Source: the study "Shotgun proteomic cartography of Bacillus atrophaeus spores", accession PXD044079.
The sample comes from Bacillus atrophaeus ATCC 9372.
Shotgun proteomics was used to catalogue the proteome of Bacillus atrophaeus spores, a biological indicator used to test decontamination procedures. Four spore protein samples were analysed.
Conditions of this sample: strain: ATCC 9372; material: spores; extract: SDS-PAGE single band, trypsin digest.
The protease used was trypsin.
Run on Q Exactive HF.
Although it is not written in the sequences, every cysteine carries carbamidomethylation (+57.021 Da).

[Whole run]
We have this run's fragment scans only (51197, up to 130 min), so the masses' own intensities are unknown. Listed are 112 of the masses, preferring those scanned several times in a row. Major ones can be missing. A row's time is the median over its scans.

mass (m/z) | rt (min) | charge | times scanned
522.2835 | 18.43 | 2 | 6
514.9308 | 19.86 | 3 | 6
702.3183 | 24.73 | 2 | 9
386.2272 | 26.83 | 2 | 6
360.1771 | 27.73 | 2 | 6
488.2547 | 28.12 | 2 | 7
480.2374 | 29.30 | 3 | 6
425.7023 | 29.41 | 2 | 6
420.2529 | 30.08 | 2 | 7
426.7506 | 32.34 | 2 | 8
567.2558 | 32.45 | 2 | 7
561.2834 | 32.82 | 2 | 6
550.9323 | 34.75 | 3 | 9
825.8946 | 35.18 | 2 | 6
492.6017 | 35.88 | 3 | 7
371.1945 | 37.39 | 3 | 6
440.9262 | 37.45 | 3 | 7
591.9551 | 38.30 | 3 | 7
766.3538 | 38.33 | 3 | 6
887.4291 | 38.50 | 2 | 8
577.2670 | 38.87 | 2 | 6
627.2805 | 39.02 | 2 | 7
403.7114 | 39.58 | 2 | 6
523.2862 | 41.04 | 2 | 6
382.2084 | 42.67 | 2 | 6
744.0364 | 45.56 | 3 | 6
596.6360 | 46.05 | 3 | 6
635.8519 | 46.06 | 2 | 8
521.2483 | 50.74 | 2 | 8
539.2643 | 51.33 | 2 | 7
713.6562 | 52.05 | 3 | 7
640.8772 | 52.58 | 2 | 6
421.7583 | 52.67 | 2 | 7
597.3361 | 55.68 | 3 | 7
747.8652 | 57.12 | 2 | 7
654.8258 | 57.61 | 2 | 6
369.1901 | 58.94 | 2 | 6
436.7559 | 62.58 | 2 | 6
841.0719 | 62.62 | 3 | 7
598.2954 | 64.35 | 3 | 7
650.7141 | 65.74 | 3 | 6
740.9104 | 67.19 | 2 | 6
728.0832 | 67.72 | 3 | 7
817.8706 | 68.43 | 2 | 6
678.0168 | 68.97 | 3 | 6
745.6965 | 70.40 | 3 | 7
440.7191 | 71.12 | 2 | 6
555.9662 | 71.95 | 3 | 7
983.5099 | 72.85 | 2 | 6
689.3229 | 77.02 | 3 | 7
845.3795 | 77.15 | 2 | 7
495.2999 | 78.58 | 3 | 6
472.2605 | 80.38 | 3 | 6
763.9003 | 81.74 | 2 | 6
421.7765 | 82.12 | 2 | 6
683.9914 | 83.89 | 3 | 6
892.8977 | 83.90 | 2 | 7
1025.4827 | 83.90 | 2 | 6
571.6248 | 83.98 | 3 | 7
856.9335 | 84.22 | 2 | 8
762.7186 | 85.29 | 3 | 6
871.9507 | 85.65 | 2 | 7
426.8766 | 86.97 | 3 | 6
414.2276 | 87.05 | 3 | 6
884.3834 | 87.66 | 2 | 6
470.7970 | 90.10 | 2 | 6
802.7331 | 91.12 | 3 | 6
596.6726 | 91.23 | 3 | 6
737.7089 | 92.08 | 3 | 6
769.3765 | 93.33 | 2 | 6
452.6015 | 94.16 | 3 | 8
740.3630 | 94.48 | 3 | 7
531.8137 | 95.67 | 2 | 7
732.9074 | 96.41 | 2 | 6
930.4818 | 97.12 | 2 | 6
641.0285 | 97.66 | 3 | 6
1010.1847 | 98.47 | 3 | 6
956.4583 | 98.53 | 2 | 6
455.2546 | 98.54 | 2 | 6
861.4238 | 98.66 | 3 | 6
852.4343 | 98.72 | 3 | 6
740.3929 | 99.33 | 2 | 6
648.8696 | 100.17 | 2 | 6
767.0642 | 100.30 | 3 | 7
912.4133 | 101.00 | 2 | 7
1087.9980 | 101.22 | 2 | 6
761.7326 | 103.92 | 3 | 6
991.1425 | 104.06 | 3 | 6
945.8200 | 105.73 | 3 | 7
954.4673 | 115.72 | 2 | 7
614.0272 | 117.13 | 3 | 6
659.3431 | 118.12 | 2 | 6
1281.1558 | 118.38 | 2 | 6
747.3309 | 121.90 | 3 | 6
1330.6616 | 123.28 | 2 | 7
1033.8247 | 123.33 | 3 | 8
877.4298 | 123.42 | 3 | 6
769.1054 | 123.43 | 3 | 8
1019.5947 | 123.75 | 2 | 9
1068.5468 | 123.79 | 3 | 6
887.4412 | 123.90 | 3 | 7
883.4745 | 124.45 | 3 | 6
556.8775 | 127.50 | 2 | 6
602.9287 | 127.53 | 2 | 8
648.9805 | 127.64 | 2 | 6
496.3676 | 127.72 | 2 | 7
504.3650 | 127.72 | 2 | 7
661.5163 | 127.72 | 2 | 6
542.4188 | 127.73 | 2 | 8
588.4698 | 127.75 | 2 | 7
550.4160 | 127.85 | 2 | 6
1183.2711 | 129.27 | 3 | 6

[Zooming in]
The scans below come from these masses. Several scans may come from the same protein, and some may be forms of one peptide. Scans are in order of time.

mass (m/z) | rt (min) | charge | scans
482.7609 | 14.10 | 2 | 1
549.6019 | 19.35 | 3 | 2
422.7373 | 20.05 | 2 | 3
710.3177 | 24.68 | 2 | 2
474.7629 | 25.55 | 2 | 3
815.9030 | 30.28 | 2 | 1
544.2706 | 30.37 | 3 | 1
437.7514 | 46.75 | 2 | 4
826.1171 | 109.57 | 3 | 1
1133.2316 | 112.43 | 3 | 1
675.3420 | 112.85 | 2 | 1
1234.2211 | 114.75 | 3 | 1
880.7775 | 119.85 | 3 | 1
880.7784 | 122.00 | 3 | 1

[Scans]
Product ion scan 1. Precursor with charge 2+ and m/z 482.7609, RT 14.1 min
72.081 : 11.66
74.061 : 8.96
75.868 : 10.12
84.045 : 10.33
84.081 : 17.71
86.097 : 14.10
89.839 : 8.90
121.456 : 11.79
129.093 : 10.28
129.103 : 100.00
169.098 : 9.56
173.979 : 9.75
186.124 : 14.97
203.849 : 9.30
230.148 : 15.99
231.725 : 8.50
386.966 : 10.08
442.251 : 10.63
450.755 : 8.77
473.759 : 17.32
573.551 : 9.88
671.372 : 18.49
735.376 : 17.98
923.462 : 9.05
Suggested sequence: TKDGIVGM(ox)K
Reliability: probable
From: Probable cytosol aminopeptidase (pepA, A0ABN3ZFQ5)
Ions assigned:
* 72.08 = immonium V
* 74.06 = a1
* 84.08 = immonium K-NH3
* 86.10 = immonium L/I
* 129.10 = y1-H2O
* 230.15 = b2
* 473.76 = prec-H2O 2+
* 671.37 = b7
* 735.38 = y7

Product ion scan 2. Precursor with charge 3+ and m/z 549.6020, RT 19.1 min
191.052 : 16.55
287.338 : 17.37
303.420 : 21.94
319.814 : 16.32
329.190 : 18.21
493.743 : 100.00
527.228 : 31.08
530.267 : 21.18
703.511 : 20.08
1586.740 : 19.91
Suggested sequence: VKNSQM(ox)ADLNNSPGR
Reliability: possible
From: Probable cytosol aminopeptidase (pepA, A0ABN3ZFQ5), if the peptide is right
Ions assigned:
* 329.19 = y3
* 493.74 = b9-NH3 2+
* 530.27 = y5

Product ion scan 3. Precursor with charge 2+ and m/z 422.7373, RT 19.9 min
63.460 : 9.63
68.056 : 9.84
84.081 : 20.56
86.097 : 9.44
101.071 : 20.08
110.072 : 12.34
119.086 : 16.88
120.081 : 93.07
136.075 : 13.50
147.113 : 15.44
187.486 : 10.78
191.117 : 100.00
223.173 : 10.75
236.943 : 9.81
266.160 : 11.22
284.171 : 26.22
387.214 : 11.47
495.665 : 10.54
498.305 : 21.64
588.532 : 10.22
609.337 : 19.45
Suggested sequence: AFQTIHK
Reliability: confident
From: Probable cytosol aminopeptidase (pepA, A0ABN3ZFQ5)
Ions assigned:
* 84.08 = immonium K-NH3
* 86.10 = immonium L/I
* 101.07 = immonium Q
* 110.07 = immonium H
* 120.08 = immonium F
* 147.11 = y1
* 191.12 = a2
* 266.16 = y2-H2O
* 284.17 = y2
* 387.21 = y6 2+
* 498.31 = y4
* 609.34 = y5-NH3

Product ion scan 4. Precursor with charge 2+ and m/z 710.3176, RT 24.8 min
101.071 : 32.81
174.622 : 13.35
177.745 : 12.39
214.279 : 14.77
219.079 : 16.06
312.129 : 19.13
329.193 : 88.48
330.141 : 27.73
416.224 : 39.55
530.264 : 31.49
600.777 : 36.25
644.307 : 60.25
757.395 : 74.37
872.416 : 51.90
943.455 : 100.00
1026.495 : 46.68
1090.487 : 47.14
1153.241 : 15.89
Suggested sequence: NSQM(ox)ADLNNSPGR
Reliability: confident
From: Probable cytosol aminopeptidase (pepA, A0ABN3ZFQ5)
Ions assigned:
* 101.07 = immonium Q
* 219.08 = internal M(ox)A
* 312.13 = b3-H2O
* 329.19 = y3
* 330.14 = b3
* 416.22 = y4
* 530.26 = y5
* 600.78 = y11-H2O 2+
* 644.31 = y6
* 757.40 = y7
* 872.42 = y8
* 943.46 = y9
* 1026.50 = y10-CH4SO
* 1090.49 = y10

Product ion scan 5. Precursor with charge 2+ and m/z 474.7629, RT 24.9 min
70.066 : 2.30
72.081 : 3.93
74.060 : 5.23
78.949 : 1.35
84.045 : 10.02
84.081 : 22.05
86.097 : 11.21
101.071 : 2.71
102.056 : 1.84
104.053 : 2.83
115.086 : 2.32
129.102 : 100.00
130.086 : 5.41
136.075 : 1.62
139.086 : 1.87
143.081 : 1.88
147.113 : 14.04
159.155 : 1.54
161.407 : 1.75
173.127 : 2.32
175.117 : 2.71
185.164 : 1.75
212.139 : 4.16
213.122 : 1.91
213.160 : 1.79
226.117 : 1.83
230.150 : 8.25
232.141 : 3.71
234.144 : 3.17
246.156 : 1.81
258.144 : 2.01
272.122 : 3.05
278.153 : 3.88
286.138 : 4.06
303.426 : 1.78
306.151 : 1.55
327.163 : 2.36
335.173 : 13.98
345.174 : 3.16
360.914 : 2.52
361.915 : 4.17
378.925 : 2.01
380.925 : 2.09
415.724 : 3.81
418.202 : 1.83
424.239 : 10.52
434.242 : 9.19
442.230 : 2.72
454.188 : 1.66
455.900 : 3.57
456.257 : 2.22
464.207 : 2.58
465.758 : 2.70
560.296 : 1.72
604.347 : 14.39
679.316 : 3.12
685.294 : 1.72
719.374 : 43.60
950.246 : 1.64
Suggested sequence: TKDGIVGMK
Reliability: confident
From: Probable cytosol aminopeptidase (pepA, A0ABN3ZFQ5)
Ions assigned:
* 72.08 = immonium V
* 74.06 = a1
* 84.08 = immonium K-NH3
* 86.10 = immonium L/I
* 104.05 = immonium M
* 129.10 = y1-H2O
* 130.09 = y1-NH3
* 147.11 = y1
* 185.16 = internal IV-CO
* 212.14 = b2-H2O
* 213.12 = b2-NH3
* 213.16 = internal IV
* 230.15 = b2
* 258.14 = b5 2+
* 278.15 = y2
* 286.14 = internal DGI
* 327.16 = b3-H2O
* 335.17 = y3
* 345.17 = b3
* 415.72 = y8-NH3 2+
* 424.24 = y8 2+
* 434.24 = y4
* 465.76 = prec-H2O 2+
* 604.35 = y6
* 719.37 = y7

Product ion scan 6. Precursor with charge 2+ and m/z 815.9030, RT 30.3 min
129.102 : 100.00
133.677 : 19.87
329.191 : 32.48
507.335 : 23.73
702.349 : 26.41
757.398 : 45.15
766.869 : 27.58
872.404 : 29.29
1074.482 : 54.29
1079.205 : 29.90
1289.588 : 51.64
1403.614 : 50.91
Relative to scan 4, the neutral mass is about 211.17 Da heavier. Shared peaks include scan 4's y3, y7 and y8.
Suggested sequence: VKNSQMADLNNSPGR
Reliability: probable
From: Probable cytosol aminopeptidase (pepA, A0ABN3ZFQ5)
Ions assigned:
* 329.19 = y3
* 757.40 = y7
* 872.40 = y8
* 1074.48 = y10
* 1289.59 = y12
* 1403.61 = y13

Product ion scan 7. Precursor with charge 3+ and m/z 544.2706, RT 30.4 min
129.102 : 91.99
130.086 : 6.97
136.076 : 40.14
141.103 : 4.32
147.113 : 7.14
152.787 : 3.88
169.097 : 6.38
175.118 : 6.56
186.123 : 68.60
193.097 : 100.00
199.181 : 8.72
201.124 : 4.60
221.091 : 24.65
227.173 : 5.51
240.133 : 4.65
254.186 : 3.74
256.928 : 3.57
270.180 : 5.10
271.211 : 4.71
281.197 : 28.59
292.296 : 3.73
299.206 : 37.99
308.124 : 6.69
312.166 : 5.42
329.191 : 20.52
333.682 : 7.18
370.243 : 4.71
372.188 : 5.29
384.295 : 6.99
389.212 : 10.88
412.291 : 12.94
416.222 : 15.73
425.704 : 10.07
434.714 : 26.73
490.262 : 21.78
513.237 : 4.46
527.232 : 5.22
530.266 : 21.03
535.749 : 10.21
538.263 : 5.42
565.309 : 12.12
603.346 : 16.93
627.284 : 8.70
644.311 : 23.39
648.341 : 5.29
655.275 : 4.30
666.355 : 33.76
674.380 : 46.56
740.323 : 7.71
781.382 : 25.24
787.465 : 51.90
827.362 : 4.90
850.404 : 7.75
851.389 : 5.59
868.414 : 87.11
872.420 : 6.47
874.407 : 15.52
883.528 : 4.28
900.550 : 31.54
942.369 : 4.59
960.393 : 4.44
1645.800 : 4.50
Relative to scan 4, this peptide measures about 211.17 Da heavier. The peaks in common include that scan's y3, y4, y5, y6 and y8.
Suggested sequence: VKNSQMADLNNSPGR
Reliability: probable
From: Probable cytosol aminopeptidase (pepA, A0ABN3ZFQ5)
Ions assigned:
* 175.12 = y1
* 312.17 = y3-NH3
* 329.19 = y3
* 416.22 = y4
* 513.24 = y5-NH3
* 530.27 = y5
* 538.26 = prec-H2O 3+
* 627.28 = y6-NH3
* 644.31 = y6
* 872.42 = y8
* 874.41 = b8
Probably mixed in: GKIIAITNQK (2+), giving y1 147.11, b2 186.12, b3 299.21, y3 389.21, b4 412.29, y4 490.26, y5 603.35, y6 674.38, y7 787.47, y8 900.55

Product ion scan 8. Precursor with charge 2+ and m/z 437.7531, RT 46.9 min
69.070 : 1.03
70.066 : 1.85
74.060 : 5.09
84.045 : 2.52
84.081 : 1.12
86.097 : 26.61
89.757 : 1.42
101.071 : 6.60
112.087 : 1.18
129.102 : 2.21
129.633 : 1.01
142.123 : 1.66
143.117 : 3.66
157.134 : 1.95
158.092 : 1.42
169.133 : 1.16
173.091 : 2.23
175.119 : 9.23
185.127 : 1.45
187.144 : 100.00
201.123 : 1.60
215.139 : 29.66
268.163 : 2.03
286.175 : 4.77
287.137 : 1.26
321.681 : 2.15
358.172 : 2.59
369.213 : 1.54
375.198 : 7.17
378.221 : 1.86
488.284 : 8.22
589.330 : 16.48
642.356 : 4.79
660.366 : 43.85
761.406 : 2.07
Suggested sequence: TLATLAER
Reliability: confident
From: Probable cytosol aminopeptidase (pepA, A0ABN3ZFQ5)
Ions assigned:
* 74.06 = a1
* 84.05 = immonium E-H2O
* 86.10 = immonium L/I
* 112.09 = immonium R-NH3
* 157.13 = internal LA-CO
* 158.09 = y1-NH3
* 173.09 = internal AT
* 175.12 = y1
* 185.13 = internal LA
* 187.14 = a2
* 215.14 = b2
* 268.16 = b3-H2O
* 286.18 = b3
* 287.14 = y2-NH3
* 321.68 = y6-H2O 2+
* 358.17 = y3-NH3
* 369.21 = b4-H2O
* 375.20 = y3
* 378.22 = y7-H2O 2+
* 488.28 = y4
* 589.33 = y5
* 642.36 = y6-H2O
* 660.37 = y6

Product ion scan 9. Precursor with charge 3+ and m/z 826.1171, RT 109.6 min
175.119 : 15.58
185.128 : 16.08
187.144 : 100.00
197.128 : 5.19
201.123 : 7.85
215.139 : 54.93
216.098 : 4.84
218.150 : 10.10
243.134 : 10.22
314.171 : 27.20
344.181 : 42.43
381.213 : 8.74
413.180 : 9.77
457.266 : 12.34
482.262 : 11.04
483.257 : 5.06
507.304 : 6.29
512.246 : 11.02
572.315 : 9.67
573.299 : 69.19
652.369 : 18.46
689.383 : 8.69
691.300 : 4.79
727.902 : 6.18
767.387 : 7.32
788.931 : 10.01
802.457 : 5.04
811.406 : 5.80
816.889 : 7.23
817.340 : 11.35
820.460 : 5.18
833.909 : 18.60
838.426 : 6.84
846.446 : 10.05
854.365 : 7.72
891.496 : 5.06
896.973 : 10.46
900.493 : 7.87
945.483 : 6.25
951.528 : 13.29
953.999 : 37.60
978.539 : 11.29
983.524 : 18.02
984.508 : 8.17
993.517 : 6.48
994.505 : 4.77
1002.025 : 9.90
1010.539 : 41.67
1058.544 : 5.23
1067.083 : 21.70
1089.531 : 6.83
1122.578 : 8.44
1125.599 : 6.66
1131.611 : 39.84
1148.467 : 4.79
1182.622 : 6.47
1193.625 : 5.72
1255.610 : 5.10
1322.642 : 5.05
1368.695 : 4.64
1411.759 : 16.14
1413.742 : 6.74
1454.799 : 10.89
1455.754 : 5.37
Suggested sequence: TIEILNTDAEGRLVLADGITYAK
Reliability: confident
From: Probable cytosol aminopeptidase (pepA, A0ABN3ZFQ5)
Ions assigned:
* 185.13 = internal LA
* 187.14 = a2
* 197.13 = b2-H2O
* 201.12 = y2-NH3
* 215.14 = b2
* 216.10 = internal NT
* 218.15 = y2
* 243.13 = internal IE
* 344.18 = b3
* 381.21 = y3
* 457.27 = b4
* 482.26 = y4
* 652.37 = y6
* 767.39 = y7
* 788.93 = y15 2+
* 838.43 = y8
* 846.45 = y16 2+
* 896.97 = y17 2+
* 945.48 = y18-NH3 2+
* 951.53 = y9
* 954.00 = y18 2+
* 1002.03 = y19-NH3 2+
* 1010.54 = y19 2+
* 1067.08 = y20 2+
* 1122.58 = y21-H2O 2+
* 1131.61 = y21 2+

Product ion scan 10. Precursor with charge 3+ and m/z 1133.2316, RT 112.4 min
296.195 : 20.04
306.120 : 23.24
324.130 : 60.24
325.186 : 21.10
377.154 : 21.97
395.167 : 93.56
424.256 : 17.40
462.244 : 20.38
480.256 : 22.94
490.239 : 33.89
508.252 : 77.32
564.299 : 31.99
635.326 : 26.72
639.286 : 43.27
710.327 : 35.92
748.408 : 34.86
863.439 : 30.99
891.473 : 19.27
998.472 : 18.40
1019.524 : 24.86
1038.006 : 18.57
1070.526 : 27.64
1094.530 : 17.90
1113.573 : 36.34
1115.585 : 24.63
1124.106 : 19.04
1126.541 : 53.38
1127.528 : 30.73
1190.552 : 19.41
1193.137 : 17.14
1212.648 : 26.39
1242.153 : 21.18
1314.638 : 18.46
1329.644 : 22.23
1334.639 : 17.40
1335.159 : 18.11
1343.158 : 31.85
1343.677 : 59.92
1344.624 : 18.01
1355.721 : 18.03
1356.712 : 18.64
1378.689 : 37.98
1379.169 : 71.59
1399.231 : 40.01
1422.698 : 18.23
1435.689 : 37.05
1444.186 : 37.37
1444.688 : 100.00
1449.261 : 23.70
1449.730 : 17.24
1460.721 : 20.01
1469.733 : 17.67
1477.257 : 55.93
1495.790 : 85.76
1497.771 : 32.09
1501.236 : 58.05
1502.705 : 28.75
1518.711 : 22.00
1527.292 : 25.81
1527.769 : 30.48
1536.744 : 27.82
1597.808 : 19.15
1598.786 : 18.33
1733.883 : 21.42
Suggested sequence: EGHAIMAGTFIGEFAEHTPWVHLDIAGTATSK isolated at M+3
Reliability: probable
From: Probable cytosol aminopeptidase (pepA, A0ABN3ZFQ5)
Ions assigned:
* 306.12 = b3-H2O
* 324.13 = b3
* 377.15 = b4-H2O
* 395.17 = b4
* 480.26 = y10-NH3 2+
* 490.24 = b5-H2O
* 508.25 = b5
* 564.30 = y6
* 635.33 = y7
* 639.29 = b6
* 710.33 = b7
* 748.41 = y8
* 863.44 = y9
* 1113.57 = y11
* 1126.54 = prec-NH3 3+
* 1212.65 = y12
* 1314.64 = b13
* 1334.64 = y25-NH3 2+
* 1343.16 = y25 2+
* 1378.69 = y26 2+
* 1435.69 = b27-H2O 2+
* 1444.19 = y27 2+
* 1444.69 = b27 2+
* 1495.79 = y14
* 1527.29 = y29-H2O 2+
* 1527.77 = y29-NH3 2+
* 1733.88 = y16

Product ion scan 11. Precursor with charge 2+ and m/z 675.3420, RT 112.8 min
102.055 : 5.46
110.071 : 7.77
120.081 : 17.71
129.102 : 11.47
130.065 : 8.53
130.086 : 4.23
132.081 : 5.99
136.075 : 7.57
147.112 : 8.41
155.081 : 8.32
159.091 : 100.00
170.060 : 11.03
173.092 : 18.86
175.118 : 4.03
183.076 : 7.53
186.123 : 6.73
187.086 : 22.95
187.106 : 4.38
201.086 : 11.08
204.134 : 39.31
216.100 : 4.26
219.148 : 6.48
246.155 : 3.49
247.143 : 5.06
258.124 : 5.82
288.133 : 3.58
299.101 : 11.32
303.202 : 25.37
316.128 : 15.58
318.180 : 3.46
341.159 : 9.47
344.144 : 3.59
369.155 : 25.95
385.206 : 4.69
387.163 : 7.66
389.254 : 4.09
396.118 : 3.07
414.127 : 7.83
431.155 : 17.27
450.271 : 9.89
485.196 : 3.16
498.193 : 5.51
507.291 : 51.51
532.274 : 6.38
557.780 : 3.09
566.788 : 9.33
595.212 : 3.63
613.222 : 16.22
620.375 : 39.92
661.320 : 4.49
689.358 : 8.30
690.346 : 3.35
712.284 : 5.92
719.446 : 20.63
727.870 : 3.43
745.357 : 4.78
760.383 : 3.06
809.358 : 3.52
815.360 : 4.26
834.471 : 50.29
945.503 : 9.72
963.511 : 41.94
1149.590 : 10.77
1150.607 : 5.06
Suggested sequence: EAWEDVIGFVGK
Reliability: confident
From: Probable cytosol aminopeptidase (pepA, A0ABN3ZFQ5)
Ions assigned:
* 102.06 = a1
* 120.08 = immonium F
* 129.10 = y1-H2O
* 130.09 = y1-NH3
* 147.11 = y1
* 159.09 = immonium W
* 173.09 = a2
* 183.08 = b2-H2O
* 186.12 = y2-H2O
* 187.11 = y2-NH3
* 201.09 = b2
* 204.13 = y2
* 219.15 = internal FV-CO
* 247.14 = internal FV
* 258.12 = internal AW
* 288.13 = internal WE-CO
* 303.20 = y3
* 316.13 = internal WE
* 318.18 = internal IGF
* 344.14 = internal EDV
* 369.16 = b3-H2O
* 385.21 = internal DVIG
* 387.16 = b3
* 431.16 = internal WED
* 450.27 = y4
* 498.19 = b4-H2O
* 507.29 = y5
* 566.79 = y10-NH3 2+
* 613.22 = b5-H2O
* 620.38 = y6
* 719.45 = y7
* 834.47 = y8
* 945.50 = y9-H2O
* 963.51 = y9
* 1149.59 = y10

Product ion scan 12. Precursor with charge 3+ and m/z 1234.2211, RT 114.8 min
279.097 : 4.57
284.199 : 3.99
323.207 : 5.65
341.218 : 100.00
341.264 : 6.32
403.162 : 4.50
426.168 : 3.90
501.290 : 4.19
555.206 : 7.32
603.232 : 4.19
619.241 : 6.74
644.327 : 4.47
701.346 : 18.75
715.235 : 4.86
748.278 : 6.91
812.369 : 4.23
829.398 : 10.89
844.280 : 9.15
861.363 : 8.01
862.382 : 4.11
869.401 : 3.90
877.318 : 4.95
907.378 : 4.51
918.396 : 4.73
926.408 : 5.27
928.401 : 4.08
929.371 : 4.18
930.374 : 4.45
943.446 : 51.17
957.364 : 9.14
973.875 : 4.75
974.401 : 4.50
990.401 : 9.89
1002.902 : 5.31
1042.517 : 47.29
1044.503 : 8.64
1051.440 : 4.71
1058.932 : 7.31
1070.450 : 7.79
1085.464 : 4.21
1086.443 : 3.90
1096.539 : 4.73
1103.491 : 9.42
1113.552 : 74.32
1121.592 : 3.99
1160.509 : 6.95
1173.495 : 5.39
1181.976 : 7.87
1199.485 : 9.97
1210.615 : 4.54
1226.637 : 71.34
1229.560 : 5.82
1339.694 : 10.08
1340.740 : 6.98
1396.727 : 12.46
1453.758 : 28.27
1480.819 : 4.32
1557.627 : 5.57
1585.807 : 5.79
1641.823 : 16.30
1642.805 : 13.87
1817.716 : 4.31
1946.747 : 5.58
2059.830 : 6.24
Suggested sequence: YDFECEILEKDDMEELGMGGILAVNQGSSEPPK
Reliability: probable
From: Probable cytosol aminopeptidase (pepA, A0ABN3ZFQ5)
Ions assigned:
* 279.10 = b2
* 284.20 = internal GIL
* 323.21 = y3-H2O
* 341.22 = y3
* 403.16 = internal CEI
* 426.17 = b3
* 555.21 = b4
* 644.33 = y6
* 701.35 = y7
* 715.24 = b5
* 812.37 = y8-NH3
* 829.40 = y8
* 844.28 = b6
* 926.41 = y9-NH3
* 929.37 = a7
* 930.37 = a7 iso1
* 943.45 = y9
* 957.36 = b7
* 973.88 = b15 2+
* 1042.52 = y10
* 1058.93 = b17 2+
* 1070.45 = b8
* 1096.54 = y11-NH3
* 1113.55 = y11
* 1199.49 = b9
* 1226.64 = y12
* 1396.73 = y14
* 1453.76 = y15
* 1557.63 = b12
* 1641.82 = y17
* 1817.72 = b14
* 1946.75 = b15
* 2059.83 = b16

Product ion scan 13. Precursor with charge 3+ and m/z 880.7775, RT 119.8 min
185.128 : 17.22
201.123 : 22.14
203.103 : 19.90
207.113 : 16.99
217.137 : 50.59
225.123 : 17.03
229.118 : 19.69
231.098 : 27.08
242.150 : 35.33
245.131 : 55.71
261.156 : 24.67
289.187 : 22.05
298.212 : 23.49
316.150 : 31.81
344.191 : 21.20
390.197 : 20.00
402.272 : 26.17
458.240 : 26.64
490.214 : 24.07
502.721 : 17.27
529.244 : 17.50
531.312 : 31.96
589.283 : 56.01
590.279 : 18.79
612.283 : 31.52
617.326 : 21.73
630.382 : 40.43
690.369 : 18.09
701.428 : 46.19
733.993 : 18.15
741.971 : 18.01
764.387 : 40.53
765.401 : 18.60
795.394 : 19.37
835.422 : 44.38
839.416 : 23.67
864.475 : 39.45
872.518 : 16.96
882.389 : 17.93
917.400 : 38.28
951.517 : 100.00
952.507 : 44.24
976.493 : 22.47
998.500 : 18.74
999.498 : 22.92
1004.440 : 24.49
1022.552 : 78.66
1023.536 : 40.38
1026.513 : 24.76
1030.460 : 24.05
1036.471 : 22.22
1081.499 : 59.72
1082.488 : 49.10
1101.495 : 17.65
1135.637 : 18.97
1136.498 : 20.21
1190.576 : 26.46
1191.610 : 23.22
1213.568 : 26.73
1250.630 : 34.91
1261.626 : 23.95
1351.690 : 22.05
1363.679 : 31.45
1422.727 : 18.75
Suggested sequence: MLVNMPGNM(ox)LTATDLASYAVELAAK
Reliability: confident
From: Probable cytosol aminopeptidase (pepA, A0ABN3ZFQ5)
Ions assigned:
* 201.12 = y2-NH3
* 217.14 = a2
* 245.13 = b2
* 289.19 = y3
* 402.27 = y4
* 458.24 = b4
* 529.24 = internal PGNM(ox)L
* 531.31 = y5
* 589.28 = b5
* 617.33 = y12-NH3 2+
* 630.38 = y6
* 701.43 = y7
* 864.48 = y8
* 951.52 = y9
* 1004.44 = b9
* 1022.55 = y10
* 1026.51 = y20 2+
* 1135.64 = y11
* 1351.69 = y13
* 1422.73 = y14

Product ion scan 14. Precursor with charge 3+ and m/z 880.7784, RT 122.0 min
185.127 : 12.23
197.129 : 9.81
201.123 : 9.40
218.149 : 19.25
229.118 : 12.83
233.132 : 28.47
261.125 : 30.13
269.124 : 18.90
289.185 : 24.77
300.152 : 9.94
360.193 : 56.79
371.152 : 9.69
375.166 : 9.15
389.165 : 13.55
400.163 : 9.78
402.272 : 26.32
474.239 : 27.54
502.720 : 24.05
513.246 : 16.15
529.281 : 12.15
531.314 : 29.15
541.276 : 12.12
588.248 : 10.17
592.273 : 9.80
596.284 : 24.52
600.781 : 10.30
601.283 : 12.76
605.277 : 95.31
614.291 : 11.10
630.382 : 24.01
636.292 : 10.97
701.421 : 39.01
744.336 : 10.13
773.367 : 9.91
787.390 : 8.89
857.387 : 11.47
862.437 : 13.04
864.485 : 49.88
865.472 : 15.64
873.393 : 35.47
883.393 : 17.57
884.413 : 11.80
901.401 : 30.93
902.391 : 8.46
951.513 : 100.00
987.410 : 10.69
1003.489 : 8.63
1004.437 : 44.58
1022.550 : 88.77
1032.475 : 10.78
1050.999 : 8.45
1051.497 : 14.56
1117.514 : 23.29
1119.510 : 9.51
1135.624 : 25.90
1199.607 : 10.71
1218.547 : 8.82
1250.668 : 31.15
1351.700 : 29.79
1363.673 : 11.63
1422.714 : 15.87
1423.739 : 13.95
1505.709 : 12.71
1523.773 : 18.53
The same precursor as scan 13, but 2 min later. A modification may sit on another residue here, which would move the fragments between the two sites. The peaks in common include scan 13's y5, y6, y7, y8, y9, y10, y11 and y13.
Suggested sequence: M(ox)LVNMPGNMLTATDLASYAVELAAK
Reliability: confident
From: Probable cytosol aminopeptidase (pepA, A0ABN3ZFQ5)
Ions assigned:
* 185.13 = internal LA
* 197.13 = b2-CH4SO
* 201.12 = y2-NH3
* 218.15 = y2
* 229.12 = internal DL
* 233.13 = a2
* 261.13 = b2
* 269.12 = internal PGN
* 289.19 = y3
* 360.19 = b3
* 389.17 = internal TATD
* 400.16 = internal NMPG
* 402.27 = y4
* 474.24 = b4
* 513.25 = internal PGNML
* 531.31 = y5
* 541.28 = b5-CH4SO
* 588.25 = b5-NH3
* 605.28 = b5
* 630.38 = y6
* 701.42 = y7
* 864.49 = y8
* 873.39 = b8
* 951.51 = y9
* 987.41 = b9-NH3
* 1004.44 = b9
* 1022.55 = y10
* 1117.51 = b10
* 1135.62 = y11
* 1218.55 = b11
* 1250.67 = y12
* 1351.70 = y13
* 1505.71 = b14
* 1523.77 = y15

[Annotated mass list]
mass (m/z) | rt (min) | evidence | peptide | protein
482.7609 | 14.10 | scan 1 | TKDGIVGM(ox)K | pepA
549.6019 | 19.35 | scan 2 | VKNSQM(ox)ADLNNSPGR (uncertain) | pepA, if the peptide is right
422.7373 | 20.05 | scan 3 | AFQTIHK | pepA
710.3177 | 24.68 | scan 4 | NSQM(ox)ADLNNSPGR | pepA
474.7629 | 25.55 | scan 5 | TKDGIVGMK | pepA
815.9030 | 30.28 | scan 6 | VKNSQMADLNNSPGR | pepA
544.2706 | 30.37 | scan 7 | VKNSQMADLNNSPGR | pepA
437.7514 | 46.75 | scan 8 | TLATLAER | pepA
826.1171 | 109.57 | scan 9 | TIEILNTDAEGRLVLADGITYAK | pepA
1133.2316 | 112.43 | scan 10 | EGHAIMAGTFIGEFAEHTPWVHLDIAGTATSK isolated at M+3 | pepA
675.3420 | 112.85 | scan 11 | EAWEDVIGFVGK | pepA
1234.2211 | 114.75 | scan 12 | YDFECEILEKDDMEELGMGGILAVNQGSSEPPK | pepA
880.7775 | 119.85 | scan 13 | MLVNMPGNM(ox)LTATDLASYAVELAAK | pepA
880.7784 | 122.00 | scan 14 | M(ox)LVNMPGNMLTATDLASYAVELAAK | pepA

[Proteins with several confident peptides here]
- Scans 1, 3, 4, 5, 6, 7, 8, 9, 10, 11, 12, 13 and 14: 10 peptides of Probable cytosol aminopeptidase (pepA, A0ABN3ZFQ5). These scans cover residues 92-98, 183-240, 250-261, 274-282, 336-358, 421-467 and 484-491 of its 499 residues. Scan 2 may belong here too.